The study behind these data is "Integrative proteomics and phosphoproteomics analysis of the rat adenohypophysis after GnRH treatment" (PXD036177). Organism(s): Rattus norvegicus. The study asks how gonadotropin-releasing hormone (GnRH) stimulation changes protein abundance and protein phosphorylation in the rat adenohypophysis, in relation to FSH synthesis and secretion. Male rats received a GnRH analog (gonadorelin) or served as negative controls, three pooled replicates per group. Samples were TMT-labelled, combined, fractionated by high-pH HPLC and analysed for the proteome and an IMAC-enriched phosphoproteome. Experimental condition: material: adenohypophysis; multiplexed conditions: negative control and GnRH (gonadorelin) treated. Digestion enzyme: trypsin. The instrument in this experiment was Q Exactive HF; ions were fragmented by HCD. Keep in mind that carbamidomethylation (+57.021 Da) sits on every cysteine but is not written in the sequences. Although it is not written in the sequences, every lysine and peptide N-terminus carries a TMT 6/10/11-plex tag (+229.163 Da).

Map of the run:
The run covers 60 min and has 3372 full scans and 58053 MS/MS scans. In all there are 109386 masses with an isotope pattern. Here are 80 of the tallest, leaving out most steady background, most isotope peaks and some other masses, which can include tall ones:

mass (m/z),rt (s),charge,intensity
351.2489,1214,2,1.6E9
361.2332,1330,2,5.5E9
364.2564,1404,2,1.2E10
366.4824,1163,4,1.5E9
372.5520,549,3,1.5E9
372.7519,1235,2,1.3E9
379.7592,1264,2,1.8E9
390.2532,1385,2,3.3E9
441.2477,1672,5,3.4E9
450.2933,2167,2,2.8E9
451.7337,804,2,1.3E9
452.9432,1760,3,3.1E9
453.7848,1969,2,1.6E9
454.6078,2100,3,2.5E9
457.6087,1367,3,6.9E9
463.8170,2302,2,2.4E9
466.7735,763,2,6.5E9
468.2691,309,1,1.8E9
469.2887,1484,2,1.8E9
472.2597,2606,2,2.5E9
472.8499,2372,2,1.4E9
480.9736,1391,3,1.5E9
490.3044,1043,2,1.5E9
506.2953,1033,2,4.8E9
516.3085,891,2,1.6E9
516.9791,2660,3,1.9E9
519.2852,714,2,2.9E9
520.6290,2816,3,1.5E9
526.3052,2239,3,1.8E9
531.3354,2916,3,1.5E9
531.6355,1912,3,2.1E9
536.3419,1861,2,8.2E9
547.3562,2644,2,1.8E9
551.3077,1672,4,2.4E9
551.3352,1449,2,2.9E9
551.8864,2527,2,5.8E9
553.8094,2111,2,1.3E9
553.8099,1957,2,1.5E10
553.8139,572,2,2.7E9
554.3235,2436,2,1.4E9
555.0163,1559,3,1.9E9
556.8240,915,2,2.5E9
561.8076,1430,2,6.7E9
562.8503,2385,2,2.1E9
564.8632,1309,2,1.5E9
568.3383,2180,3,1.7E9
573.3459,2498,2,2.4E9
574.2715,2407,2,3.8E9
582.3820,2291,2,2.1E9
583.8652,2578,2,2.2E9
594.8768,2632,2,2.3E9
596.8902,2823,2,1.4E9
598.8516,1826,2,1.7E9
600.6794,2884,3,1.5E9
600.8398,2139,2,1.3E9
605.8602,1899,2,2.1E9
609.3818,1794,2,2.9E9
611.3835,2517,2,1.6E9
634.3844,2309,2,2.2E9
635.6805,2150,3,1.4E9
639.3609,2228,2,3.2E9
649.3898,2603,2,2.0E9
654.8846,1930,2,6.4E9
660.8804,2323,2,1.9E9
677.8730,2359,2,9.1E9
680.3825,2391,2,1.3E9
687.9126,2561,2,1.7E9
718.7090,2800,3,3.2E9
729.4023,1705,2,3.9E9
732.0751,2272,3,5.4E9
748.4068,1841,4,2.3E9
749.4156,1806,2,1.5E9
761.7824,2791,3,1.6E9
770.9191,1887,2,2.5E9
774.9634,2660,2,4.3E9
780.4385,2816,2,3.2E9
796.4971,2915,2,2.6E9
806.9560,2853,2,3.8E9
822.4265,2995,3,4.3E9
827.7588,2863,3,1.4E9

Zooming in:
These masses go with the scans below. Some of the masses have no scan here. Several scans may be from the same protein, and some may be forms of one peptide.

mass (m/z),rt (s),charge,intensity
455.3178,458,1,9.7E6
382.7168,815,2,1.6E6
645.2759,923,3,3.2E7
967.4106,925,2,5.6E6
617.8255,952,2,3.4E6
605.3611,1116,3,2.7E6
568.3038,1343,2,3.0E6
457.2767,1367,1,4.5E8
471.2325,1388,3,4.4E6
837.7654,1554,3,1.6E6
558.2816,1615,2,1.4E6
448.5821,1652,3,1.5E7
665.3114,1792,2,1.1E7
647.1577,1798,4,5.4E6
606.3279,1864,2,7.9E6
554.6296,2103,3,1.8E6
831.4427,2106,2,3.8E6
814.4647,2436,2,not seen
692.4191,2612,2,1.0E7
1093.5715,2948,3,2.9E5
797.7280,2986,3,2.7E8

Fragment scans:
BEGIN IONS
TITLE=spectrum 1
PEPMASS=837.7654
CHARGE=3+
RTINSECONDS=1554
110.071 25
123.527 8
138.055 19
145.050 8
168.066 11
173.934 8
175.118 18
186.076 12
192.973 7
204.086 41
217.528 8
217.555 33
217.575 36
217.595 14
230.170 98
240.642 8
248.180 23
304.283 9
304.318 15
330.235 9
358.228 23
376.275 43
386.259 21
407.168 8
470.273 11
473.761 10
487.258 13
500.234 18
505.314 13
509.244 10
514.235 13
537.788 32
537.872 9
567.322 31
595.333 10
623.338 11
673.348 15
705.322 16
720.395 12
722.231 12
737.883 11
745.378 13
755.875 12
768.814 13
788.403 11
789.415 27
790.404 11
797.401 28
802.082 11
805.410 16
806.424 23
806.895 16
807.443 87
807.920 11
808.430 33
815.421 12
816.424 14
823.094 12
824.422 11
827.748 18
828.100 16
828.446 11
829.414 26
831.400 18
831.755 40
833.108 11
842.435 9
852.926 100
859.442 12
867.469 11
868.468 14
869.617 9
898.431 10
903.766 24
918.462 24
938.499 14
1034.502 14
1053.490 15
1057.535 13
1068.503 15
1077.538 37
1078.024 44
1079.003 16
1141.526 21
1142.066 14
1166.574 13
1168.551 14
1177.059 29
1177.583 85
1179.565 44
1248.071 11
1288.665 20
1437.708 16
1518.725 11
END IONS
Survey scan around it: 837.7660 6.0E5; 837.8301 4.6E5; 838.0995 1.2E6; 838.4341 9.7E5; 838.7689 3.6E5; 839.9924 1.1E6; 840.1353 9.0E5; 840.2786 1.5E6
Plausible peptides:
* QSSSAVERPSSLMDSSQEK (confidence 99%)
Protein: Regulation of nuclear pre-mRNA domain containing 2 (Rprd2, A0A0G2JTD1)
Fragment annotation:
376.28  y1
505.31  y2
720.40  y4
807.44  y5
1053.49  y7
1166.57  y8
1437.71  y11
797.40  y12(2+)
1077.54  y18(2+)
358.23  b1
789.42  b6
918.46  b7
537.79  b8(2+)
673.35  b11(2+)
852.93  b14(2+)
1068.50  b18(2+)
790.40  y5-NH3
788.40  y12-H2O(2+)
1057.54  b8-NH3
330.24  a1
831.76  precursor-H2O(3+)
230.17  intact tag

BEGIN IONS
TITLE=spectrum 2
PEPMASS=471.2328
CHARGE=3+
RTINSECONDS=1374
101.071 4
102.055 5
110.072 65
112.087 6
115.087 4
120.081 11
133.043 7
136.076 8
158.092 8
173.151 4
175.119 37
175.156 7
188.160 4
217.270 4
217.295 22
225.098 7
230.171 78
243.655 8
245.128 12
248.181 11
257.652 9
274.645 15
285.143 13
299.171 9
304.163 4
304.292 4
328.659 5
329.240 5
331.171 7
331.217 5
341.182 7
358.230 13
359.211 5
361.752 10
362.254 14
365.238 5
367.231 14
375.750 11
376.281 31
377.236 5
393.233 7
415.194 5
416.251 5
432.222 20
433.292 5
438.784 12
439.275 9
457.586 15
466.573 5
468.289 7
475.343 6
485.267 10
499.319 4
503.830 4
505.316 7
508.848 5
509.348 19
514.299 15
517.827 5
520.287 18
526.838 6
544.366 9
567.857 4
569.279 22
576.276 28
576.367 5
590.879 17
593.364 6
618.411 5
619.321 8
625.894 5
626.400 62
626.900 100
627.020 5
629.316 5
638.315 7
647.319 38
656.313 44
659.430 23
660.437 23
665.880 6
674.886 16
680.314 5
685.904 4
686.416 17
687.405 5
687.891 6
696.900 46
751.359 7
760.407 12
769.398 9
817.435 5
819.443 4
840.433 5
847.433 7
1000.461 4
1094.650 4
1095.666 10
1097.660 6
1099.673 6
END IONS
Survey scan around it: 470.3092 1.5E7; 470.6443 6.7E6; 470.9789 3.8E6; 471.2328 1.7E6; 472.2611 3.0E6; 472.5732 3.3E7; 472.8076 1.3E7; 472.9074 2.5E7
Plausible peptides:
* FHM[Oxidation]ACPTFR (confidence 90%)
Protein: F-box only protein 3 (Fbxo3, D4ABP9)
Fragment annotation:
175.12  y1
520.29  y4
680.31  y5
751.36  y6
377.24  b1
514.30  b2
257.65  b2(2+)
331.17  b3(2+)
158.09  y1-NH3
110.07  imm(H)
112.09  imm(R-NH3)
120.08  imm(F)
133.04  imm(C(cam))
230.17  intact tag

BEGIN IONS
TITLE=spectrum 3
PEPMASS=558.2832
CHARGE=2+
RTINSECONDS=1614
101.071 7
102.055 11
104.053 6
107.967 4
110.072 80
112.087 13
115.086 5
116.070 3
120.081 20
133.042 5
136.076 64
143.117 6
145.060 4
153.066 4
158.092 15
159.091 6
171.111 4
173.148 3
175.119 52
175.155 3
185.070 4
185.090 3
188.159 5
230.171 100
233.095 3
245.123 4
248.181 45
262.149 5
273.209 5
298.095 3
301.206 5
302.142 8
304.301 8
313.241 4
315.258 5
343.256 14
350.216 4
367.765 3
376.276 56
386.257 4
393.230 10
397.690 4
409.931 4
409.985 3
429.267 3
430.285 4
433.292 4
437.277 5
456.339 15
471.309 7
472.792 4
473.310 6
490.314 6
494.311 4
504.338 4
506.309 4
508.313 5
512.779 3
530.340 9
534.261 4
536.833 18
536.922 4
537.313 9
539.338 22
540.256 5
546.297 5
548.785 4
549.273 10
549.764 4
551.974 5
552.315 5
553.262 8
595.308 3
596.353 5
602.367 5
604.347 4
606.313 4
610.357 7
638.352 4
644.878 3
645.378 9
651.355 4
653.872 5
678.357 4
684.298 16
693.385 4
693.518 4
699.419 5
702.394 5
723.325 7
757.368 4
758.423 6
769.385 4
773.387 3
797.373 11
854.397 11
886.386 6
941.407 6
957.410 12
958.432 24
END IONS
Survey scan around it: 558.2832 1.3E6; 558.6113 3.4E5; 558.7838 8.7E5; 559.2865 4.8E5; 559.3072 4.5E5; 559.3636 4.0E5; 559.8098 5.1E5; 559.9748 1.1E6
Plausible peptides:
* YCMLGSR (confidence 99%)
Protein: MPN domain containing (Mpnd, A0A8J8XFB8)
Fragment annotation:
175.12  y1
262.15  y2
723.33  y6
393.23  b1
553.26  b2
684.30  b3
797.37  b4
854.40  b5
158.09  y1-NH3
245.12  y2-NH3
302.14  y3-NH3
769.39  a4
549.27  precursor-H2O(2+)
549.76  precursor-NH3(2+)
104.05  imm(M)
112.09  imm(R-NH3)
133.04  imm(C(cam))
136.08  imm(Y)

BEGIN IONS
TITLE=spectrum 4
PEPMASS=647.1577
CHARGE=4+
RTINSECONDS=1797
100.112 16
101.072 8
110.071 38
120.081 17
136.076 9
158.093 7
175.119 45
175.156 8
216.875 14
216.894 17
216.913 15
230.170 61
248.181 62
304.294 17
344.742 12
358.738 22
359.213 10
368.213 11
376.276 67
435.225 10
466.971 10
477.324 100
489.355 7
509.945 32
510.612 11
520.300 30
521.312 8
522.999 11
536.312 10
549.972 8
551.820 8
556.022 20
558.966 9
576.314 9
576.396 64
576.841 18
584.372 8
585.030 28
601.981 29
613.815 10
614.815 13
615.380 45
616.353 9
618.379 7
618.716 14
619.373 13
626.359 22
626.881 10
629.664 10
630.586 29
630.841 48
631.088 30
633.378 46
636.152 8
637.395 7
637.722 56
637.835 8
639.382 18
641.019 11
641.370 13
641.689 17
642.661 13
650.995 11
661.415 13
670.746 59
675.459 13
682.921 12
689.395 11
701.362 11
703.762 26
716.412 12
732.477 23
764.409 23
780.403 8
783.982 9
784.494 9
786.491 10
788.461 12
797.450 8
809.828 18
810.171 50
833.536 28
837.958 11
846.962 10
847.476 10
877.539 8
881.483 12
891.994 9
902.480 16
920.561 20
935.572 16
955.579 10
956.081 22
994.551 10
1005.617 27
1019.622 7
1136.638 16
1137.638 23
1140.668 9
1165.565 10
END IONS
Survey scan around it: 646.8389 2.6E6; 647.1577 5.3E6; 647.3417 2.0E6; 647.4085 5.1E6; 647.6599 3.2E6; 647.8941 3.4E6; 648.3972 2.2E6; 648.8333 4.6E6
Plausible peptides:
* EKPVEKPAVSTGVVTK (confidence 99%)
Protein: Regulation of nuclear pre-mRNA domain containing 2 (Rprd2, A0A0G2JTD1)
Fragment annotation:
376.28  y1
477.32  y2
576.40  y3
675.46  y4
732.48  y5
833.54  y6
920.56  y7
1019.62  y8
935.57  y14(2+)
359.21  b1
358.74  b2(2+)
466.97  b6(3+)
523.00  b8(3+)
556.02  b9(3+)
585.03  b10(3+)
618.72  b11(3+)
956.08  b12(2+)
637.72  b12(3+)
1005.62  b13(2+)
670.75  b13(3+)
703.76  b14(3+)
642.66  precursor-H2O(4+)
230.17  intact tag

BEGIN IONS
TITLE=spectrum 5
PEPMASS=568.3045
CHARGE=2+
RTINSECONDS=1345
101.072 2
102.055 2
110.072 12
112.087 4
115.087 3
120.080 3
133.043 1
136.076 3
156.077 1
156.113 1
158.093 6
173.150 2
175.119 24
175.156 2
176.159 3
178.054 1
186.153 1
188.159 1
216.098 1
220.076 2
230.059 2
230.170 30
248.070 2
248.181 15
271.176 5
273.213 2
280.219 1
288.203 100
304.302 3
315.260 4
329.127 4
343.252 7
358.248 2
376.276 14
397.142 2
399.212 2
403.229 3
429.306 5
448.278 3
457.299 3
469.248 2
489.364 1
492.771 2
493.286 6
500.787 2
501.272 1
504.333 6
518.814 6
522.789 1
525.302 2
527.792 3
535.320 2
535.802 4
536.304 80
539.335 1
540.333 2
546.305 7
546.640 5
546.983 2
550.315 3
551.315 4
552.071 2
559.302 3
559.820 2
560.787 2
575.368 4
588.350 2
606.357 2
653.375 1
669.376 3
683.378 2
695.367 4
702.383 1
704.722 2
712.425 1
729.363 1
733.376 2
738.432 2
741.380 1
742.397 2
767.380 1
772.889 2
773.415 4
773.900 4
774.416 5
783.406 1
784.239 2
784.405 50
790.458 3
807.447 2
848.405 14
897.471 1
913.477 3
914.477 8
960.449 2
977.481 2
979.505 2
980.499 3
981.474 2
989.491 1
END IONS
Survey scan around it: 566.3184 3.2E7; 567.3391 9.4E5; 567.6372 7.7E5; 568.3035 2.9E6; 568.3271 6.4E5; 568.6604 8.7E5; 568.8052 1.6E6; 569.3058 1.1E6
Plausible peptides:
* INM[Oxidation]EDLR (confidence 95%)
Protein: Septin (Septin6, A0A8I6AA08)
Fragment annotation:
175.12  y1
288.20  y2
403.23  y3
343.25  b1
457.30  b2
733.38  b4
848.41  b5
158.09  y1-NH3
271.18  y2-NH3
540.33  b3-CH4SO
669.38  b4-CH4SO
784.41  b5-CH4SO
315.26  a1
429.31  a2
536.30  precursor-CH4SO(2+)
559.30  precursor-H2O(2+)
102.06  imm(E)
112.09  imm(R-NH3)
230.17  intact tag

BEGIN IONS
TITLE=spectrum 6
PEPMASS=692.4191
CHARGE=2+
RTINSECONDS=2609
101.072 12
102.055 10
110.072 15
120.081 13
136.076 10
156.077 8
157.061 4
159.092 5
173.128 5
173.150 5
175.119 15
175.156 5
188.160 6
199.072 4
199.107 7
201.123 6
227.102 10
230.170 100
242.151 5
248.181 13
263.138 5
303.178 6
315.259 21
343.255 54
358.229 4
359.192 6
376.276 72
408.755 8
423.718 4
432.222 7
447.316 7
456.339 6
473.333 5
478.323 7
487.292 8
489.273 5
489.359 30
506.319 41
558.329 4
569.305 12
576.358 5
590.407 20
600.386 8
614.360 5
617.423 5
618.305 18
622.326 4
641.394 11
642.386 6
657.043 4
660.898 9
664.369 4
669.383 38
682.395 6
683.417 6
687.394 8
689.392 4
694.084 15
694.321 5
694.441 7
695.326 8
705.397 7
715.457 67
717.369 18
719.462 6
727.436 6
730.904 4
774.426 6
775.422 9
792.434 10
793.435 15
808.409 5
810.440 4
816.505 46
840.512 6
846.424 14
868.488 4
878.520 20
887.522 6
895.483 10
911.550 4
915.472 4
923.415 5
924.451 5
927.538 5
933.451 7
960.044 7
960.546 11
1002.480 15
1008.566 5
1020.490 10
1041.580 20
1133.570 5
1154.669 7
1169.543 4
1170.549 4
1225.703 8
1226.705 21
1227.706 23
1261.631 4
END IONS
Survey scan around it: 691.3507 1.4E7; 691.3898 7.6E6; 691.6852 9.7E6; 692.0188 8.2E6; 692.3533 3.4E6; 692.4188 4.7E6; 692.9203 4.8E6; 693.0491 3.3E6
Plausible peptides: not identified

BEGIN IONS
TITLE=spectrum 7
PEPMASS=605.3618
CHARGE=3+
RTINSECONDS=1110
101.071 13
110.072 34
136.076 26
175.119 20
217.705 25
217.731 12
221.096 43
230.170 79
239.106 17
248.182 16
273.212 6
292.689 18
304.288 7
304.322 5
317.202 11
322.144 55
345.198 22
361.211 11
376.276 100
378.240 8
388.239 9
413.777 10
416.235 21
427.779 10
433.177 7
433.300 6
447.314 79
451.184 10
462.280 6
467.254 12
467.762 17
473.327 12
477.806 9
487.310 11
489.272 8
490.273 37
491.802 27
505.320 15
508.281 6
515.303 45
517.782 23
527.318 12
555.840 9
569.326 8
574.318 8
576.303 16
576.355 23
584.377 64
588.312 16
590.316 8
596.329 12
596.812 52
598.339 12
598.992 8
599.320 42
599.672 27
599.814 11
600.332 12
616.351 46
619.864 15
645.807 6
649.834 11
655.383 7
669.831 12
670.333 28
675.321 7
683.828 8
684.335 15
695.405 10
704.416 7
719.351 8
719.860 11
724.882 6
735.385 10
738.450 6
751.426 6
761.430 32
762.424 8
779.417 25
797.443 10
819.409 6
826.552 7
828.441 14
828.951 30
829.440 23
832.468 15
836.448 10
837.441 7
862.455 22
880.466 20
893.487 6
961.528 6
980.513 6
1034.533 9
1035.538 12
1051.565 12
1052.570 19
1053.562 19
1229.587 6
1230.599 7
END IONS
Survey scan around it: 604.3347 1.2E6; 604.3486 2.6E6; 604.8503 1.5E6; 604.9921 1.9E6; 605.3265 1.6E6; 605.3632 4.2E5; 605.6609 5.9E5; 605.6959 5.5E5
Plausible peptides:
* RLQQVQAGQAEK (confidence 99%)
Protein: Phenylalanine--tRNA ligase alpha subunit (Farsa, Q505J8)
Fragment annotation:
376.28  y1
505.32  y2
576.36  y3
704.42  y4
761.43  y5
832.47  y6
378.24  b4(2+)
427.78  b5(2+)
491.80  b6(2+)
527.32  b7(2+)
555.84  b8(2+)
619.86  b9(2+)
655.38  b10(2+)
487.31  y2-H2O
738.45  b4-NH3
101.07  imm(Q)
230.17  intact tag

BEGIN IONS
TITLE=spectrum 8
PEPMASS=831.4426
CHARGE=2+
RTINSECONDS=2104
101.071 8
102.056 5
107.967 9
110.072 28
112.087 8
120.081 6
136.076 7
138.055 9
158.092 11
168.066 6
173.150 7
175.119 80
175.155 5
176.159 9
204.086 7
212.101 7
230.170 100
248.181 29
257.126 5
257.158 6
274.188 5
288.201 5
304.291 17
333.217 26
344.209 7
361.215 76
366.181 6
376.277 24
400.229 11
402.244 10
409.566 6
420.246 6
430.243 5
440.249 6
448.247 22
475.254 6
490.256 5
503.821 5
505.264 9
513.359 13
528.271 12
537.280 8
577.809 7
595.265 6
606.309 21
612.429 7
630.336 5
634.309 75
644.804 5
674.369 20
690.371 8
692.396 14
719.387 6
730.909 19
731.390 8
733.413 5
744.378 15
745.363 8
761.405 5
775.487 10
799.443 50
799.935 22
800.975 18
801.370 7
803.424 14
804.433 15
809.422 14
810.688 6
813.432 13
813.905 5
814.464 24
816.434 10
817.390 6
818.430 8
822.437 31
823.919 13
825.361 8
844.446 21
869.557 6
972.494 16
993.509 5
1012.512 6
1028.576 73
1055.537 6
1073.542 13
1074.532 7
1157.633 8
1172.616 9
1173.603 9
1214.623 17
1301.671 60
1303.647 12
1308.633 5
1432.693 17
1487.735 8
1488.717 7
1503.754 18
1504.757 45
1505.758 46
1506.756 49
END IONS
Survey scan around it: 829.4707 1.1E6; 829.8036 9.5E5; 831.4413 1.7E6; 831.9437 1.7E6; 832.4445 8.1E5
Plausible peptides:
* MSGEPIQTVESVR (confidence 99%)
Protein: Regulation of nuclear pre-mRNA domain containing 2 (Rprd2, A0A0G2JTD1)
Fragment annotation:
175.12  y1
274.19  y2
490.26  y4
690.37  y6
818.43  y7
1028.58  y9
1157.63  y10
1214.62  y11
361.22  b1
448.25  b2
505.26  b3
634.31  b4
844.45  b6
972.49  b7
1073.54  b8
1172.62  b9
1301.67  b10
1487.74  b12
158.09  y1-NH3
257.16  y2-NH3
1055.54  b8-H2O
333.22  a1
420.25  a2
606.31  a4
822.44  precursor-H2O(2+)
440.25  int. PIQT
101.07  imm(Q)
102.06  imm(E)
112.09  imm(R-NH3)
230.17  intact tag

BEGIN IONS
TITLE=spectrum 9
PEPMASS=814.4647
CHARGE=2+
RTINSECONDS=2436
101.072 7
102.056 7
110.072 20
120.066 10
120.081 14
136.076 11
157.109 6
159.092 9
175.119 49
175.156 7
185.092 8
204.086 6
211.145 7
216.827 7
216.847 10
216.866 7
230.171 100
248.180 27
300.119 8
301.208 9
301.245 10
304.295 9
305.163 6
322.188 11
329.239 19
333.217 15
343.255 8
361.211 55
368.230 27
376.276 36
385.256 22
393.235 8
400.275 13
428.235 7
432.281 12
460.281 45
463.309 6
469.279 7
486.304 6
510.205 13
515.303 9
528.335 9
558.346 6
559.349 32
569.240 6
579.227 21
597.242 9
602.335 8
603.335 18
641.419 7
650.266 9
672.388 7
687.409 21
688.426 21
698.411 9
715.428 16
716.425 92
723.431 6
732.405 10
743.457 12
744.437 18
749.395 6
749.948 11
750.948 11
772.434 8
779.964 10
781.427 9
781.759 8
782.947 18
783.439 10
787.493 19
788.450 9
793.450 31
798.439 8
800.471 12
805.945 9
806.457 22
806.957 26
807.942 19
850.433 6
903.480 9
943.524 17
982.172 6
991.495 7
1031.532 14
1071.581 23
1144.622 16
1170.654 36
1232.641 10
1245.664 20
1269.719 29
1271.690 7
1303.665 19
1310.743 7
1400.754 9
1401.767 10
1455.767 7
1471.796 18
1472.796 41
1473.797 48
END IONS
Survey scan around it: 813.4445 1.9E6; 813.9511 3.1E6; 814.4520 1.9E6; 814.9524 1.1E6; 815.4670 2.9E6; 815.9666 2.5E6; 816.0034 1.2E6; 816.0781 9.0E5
Plausible peptides: no confident match

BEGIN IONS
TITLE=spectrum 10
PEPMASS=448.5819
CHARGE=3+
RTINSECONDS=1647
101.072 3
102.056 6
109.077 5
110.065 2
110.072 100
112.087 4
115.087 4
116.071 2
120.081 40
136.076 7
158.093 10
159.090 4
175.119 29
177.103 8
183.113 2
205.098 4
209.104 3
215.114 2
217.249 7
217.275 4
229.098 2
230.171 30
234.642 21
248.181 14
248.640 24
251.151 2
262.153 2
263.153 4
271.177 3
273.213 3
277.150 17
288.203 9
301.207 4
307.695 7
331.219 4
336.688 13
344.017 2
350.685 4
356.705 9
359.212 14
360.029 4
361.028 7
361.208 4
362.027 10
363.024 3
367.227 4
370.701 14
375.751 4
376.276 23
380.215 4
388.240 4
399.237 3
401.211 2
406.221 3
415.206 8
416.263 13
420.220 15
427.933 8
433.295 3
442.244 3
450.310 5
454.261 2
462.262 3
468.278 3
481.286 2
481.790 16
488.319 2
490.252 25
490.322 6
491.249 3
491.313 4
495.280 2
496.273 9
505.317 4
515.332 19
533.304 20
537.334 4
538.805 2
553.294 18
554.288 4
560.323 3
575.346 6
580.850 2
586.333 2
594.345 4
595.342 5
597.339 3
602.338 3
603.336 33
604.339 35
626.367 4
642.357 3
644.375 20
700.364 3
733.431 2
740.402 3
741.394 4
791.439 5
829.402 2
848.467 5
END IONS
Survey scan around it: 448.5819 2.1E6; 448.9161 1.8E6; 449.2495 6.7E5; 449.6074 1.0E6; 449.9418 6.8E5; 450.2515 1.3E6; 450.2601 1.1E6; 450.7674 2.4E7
Plausible peptides:
* EHGFEVQLR (confidence 99%)
Protein: Sodium channel and clathrin linker 1 (Sclt1, Q8CJ99)
Fragment annotation:
175.12  y1
288.20  y2
416.26  y3
515.33  y4
644.38  y5
791.44  y6
848.47  y7
359.21  b1
496.27  b2
248.64  b2(2+)
553.29  b3
277.15  b3(2+)
700.36  b4
350.69  b4(2+)
829.40  b5
415.21  b5(2+)
158.09  y1-NH3
271.18  y2-NH3
399.24  y3-NH3
626.37  y5-H2O
331.22  a1
468.28  a2
177.10  int. GF-CO
205.10  int. GF
101.07  imm(Q)
102.06  imm(E)
110.07  imm(H)
112.09  imm(R-NH3)
120.08  imm(F)
230.17  intact tag

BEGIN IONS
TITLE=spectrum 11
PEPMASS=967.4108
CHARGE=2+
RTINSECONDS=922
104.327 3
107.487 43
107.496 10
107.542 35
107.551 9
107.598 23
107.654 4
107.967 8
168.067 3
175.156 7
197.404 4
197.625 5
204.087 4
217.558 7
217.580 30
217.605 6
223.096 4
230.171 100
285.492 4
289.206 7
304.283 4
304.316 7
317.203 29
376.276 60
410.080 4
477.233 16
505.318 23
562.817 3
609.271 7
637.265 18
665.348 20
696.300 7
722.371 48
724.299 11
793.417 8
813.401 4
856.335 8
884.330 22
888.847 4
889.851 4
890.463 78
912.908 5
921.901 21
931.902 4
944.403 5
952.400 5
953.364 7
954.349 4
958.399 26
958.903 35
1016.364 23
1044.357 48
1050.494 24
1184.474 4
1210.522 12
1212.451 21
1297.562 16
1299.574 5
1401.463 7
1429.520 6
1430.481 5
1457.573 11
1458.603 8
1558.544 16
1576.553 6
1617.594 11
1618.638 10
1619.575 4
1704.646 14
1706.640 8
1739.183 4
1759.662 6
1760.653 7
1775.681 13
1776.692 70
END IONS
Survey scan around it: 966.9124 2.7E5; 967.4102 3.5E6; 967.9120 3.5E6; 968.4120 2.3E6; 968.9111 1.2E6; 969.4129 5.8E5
Plausible peptides:
* SCCSCCPAGCEK (confidence 99%)
Protein: Metallothionein-3 (Mt3, P37361)
Fragment annotation:
376.28  y1
505.32  y2
665.35  y3
722.37  y4
793.42  y5
890.46  y6
1050.49  y7
1210.52  y8
1297.56  y9
1457.57  y10
317.20  b1
477.23  b2
637.27  b3
724.30  b4
884.33  b5
1044.36  b6
1212.45  b8
1429.52  b10
1558.54  b11
289.21  a1
609.27  a3
696.30  a4
856.34  a5
1016.36  a6
958.40  precursor-H2O(2+)
958.90  precursor-NH3(2+)
230.17  intact tag

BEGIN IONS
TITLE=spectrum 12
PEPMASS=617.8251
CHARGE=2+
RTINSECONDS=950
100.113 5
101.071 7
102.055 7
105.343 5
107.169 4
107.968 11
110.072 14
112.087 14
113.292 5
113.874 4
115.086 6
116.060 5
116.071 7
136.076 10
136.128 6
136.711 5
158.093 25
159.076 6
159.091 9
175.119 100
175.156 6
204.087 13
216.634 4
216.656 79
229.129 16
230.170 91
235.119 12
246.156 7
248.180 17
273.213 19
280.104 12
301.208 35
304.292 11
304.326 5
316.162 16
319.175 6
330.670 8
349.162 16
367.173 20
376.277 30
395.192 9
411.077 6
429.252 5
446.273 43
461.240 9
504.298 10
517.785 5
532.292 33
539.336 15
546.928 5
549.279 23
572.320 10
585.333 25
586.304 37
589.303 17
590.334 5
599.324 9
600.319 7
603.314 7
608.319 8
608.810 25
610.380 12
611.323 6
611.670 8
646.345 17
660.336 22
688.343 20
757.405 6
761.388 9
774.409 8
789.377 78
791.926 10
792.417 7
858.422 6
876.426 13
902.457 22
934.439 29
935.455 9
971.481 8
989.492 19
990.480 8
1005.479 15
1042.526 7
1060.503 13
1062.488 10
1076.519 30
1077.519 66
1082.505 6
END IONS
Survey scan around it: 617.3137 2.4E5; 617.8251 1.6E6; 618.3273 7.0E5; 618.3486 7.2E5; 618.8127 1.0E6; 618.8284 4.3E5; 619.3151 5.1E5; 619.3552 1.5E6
Plausible peptides:
* ACQAELSAR (confidence 99%)
Protein: Ankyrin repeat and SAM domain-containing protein 3 (Anks3, Q5M9H0)
Fragment annotation:
175.12  y1
246.16  y2
446.27  y4
646.35  y6
774.41  y7
934.44  y8
301.21  b1
461.24  b2
589.30  b3
660.34  b4
789.38  b5
902.46  b6
989.49  b7
158.09  y1-NH3
229.13  y2-NH3
316.16  y3-NH3
429.25  y4-NH3
971.48  b7-H2O
1042.53  b8-H2O
273.21  a1
761.39  a5
101.07  imm(Q)
102.06  imm(E)
112.09  imm(R-NH3)
230.17  intact tag

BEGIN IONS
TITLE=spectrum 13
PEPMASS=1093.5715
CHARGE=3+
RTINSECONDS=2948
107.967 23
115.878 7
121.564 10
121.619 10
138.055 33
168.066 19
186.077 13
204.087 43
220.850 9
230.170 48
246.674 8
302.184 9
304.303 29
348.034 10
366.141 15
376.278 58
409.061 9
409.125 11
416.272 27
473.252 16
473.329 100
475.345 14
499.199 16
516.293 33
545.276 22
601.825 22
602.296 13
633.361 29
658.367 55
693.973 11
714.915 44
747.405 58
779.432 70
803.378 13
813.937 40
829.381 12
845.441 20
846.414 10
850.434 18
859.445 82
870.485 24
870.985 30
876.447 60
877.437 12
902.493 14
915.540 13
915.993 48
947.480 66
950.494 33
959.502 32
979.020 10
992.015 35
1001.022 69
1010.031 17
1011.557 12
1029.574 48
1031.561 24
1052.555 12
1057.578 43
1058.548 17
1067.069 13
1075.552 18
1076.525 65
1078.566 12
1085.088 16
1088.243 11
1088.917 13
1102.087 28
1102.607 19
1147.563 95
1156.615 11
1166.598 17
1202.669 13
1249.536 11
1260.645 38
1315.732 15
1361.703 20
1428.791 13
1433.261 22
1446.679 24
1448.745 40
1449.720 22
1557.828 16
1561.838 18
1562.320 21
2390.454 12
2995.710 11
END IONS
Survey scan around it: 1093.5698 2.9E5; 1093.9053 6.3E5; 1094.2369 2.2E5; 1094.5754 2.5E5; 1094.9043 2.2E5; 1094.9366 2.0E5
Plausible peptides:
* KAEEDGNLLECISTLAEAENCPK (confidence 99%)
Protein: PNMA family member 8B (Pnma8b, D3ZQN3)
Fragment annotation:
376.28  y1
473.33  y2
633.36  y3
747.41  y4
876.45  y5
947.48  y6
1076.53  y7
1147.56  y8
1260.65  y9
1361.70  y10
1448.75  y11
1561.84  y12
1031.56  b5
516.29  b5(2+)
601.83  b7(2+)
1315.73  b8
658.37  b8(2+)
1428.79  b9
714.92  b9(2+)
1557.83  b10
779.43  b10(2+)
859.45  b11(2+)
915.99  b12(2+)
959.50  b13(2+)
1010.03  b14(2+)
1102.09  b16(2+)
1166.60  b17(2+)
850.43  b11-H2O(2+)
950.49  b13-H2O(2+)
1001.02  b14-H2O(2+)
1057.58  b15-H2O(2+)
230.17  intact tag

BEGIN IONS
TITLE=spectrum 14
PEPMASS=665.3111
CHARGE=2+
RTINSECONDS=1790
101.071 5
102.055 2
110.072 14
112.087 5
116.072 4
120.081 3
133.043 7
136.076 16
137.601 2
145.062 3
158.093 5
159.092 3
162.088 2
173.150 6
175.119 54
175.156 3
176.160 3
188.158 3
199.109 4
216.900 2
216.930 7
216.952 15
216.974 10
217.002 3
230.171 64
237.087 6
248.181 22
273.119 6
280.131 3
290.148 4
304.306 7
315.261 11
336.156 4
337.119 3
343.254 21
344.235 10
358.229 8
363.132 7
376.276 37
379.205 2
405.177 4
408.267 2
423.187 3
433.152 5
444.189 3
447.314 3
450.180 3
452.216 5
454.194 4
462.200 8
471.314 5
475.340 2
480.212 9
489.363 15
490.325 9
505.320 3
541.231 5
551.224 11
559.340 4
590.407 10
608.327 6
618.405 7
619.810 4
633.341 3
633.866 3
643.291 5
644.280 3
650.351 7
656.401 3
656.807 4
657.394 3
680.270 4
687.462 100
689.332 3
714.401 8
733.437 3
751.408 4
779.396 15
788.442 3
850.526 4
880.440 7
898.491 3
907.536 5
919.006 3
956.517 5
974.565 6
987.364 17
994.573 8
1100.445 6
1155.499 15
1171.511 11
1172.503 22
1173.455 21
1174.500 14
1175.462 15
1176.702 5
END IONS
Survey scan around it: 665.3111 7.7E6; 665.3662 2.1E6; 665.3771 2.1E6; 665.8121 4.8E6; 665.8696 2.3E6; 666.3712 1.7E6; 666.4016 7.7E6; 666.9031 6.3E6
Plausible peptides:
* LFCETCDR (confidence 99%)
Protein: Tripartite motif-containing 33 (Trim33, A0ABK0M0K4)
Fragment annotation:
175.12  y1
290.15  y2
450.18  y3
551.22  y4
680.27  y5
987.36  y7
343.25  b1
490.33  b2
650.35  b3
779.40  b4
880.44  b5
1155.50  b7
158.09  y1-NH3
273.12  y2-NH3
433.15  y3-NH3
315.26  a1
656.81  precursor-NH3(2+)
102.06  imm(E)
112.09  imm(R-NH3)
120.08  imm(F)
133.04  imm(C(cam))
230.17  intact tag

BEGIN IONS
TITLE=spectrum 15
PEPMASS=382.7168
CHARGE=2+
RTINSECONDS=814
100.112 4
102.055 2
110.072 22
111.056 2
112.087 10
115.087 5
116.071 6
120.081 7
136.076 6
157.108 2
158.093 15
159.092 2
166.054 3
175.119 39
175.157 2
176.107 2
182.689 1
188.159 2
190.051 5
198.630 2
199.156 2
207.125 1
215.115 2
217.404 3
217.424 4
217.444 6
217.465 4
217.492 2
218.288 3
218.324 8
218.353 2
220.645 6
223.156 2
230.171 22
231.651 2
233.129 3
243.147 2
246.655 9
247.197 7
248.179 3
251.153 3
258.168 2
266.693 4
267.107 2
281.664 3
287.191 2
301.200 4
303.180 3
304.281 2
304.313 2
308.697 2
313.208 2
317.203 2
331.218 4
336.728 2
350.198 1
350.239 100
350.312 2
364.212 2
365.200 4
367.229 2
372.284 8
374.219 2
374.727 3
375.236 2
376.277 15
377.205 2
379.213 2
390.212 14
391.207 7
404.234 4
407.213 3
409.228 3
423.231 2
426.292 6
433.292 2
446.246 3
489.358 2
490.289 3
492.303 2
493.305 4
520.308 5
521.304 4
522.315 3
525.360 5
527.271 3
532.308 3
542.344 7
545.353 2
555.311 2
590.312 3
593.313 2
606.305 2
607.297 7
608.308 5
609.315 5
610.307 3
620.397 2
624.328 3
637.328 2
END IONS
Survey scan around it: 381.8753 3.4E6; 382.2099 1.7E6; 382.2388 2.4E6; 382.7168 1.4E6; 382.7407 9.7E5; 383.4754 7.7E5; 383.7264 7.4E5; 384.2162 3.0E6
Plausible peptides: unknown

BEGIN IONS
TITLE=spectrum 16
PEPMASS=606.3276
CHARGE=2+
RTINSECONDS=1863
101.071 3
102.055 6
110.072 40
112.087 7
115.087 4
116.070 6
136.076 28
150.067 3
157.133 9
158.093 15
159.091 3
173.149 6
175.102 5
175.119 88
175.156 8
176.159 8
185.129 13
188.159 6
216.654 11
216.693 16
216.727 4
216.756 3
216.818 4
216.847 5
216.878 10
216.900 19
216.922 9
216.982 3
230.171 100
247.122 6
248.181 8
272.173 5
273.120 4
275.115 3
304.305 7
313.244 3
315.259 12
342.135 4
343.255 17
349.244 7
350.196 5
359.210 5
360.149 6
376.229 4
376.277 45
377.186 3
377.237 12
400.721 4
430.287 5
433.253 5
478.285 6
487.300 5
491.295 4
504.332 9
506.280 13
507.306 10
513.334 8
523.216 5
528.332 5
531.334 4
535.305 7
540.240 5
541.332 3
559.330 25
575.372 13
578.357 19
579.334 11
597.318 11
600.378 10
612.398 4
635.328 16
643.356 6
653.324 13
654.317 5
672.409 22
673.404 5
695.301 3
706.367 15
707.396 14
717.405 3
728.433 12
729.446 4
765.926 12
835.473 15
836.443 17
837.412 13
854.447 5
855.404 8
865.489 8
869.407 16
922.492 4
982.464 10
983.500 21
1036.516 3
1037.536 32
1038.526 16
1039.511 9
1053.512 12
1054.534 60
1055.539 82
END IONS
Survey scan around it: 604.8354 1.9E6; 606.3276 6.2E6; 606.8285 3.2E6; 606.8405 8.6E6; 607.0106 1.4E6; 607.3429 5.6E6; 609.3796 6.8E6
Plausible peptides:
* LSEIYSDR (confidence 99%)
Protein: Tripartite motif-containing 33 (Trim33, A0ABK0M0K4)
Fragment annotation:
175.12  y1
540.24  y4
653.32  y5
869.41  y7
343.26  b1
430.29  b2
559.33  b3
672.41  b4
835.47  b5
922.49  b6
1037.54  b7
158.09  y1-NH3
273.12  y2-NH3
360.15  y3-NH3
523.22  y4-NH3
315.26  a1
531.33  a3
597.32  precursor-H2O(2+)
102.06  imm(E)
112.09  imm(R-NH3)
136.08  imm(Y)
230.17  intact tag

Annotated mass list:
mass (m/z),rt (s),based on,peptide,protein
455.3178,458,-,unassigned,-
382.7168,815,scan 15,unassigned,-
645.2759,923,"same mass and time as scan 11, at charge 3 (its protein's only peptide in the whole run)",SCCSCCPAGCEK,Mt3 (rests on one peptide)
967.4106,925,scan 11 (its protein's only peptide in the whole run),SCCSCCPAGCEK,Mt3 (rests on one peptide)
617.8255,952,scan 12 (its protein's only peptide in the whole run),ACQAELSAR,Anks3 (rests on one peptide)
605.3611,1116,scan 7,RLQQVQAGQAEK,Farsa
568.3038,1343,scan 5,INM[Oxidation]EDLR,Septin6
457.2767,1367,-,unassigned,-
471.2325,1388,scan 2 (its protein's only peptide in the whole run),FHM[Oxidation]ACPTFR,Fbxo3 (rests on one peptide)
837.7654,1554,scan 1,QSSSAVERPSSLMDSSQEK,Rprd2
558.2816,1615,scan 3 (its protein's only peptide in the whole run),YCMLGSR,Mpnd (rests on one peptide)
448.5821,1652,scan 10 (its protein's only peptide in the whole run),EHGFEVQLR,Sclt1 (rests on one peptide)
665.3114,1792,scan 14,LFCETCDR,Trim33
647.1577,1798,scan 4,EKPVEKPAVSTGVVTK,Rprd2
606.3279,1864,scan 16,LSEIYSDR,Trim33
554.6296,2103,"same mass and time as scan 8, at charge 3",MSGEPIQTVESVR,Rprd2
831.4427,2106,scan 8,MSGEPIQTVESVR,Rprd2
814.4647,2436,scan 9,unassigned,-
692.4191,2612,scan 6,unassigned,-
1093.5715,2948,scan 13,KAEEDGNLLECISTLAEAENCPK,Pnma8b
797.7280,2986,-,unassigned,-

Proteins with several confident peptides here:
- Scans 1, 4 and 8: 3 peptides of Regulation of nuclear pre-mRNA domain containing 2 (Rprd2, A0A0G2JTD1). These scans cover residues 390-405, 803-821 and 1098-1110 of its 1481 residues.
- Scans 14 and 16: 2 peptides of Tripartite motif-containing 33 (Trim33, A0ABK0M0K4). These scans cover residues 304-311 and 1094-1101 of its 1144 residues.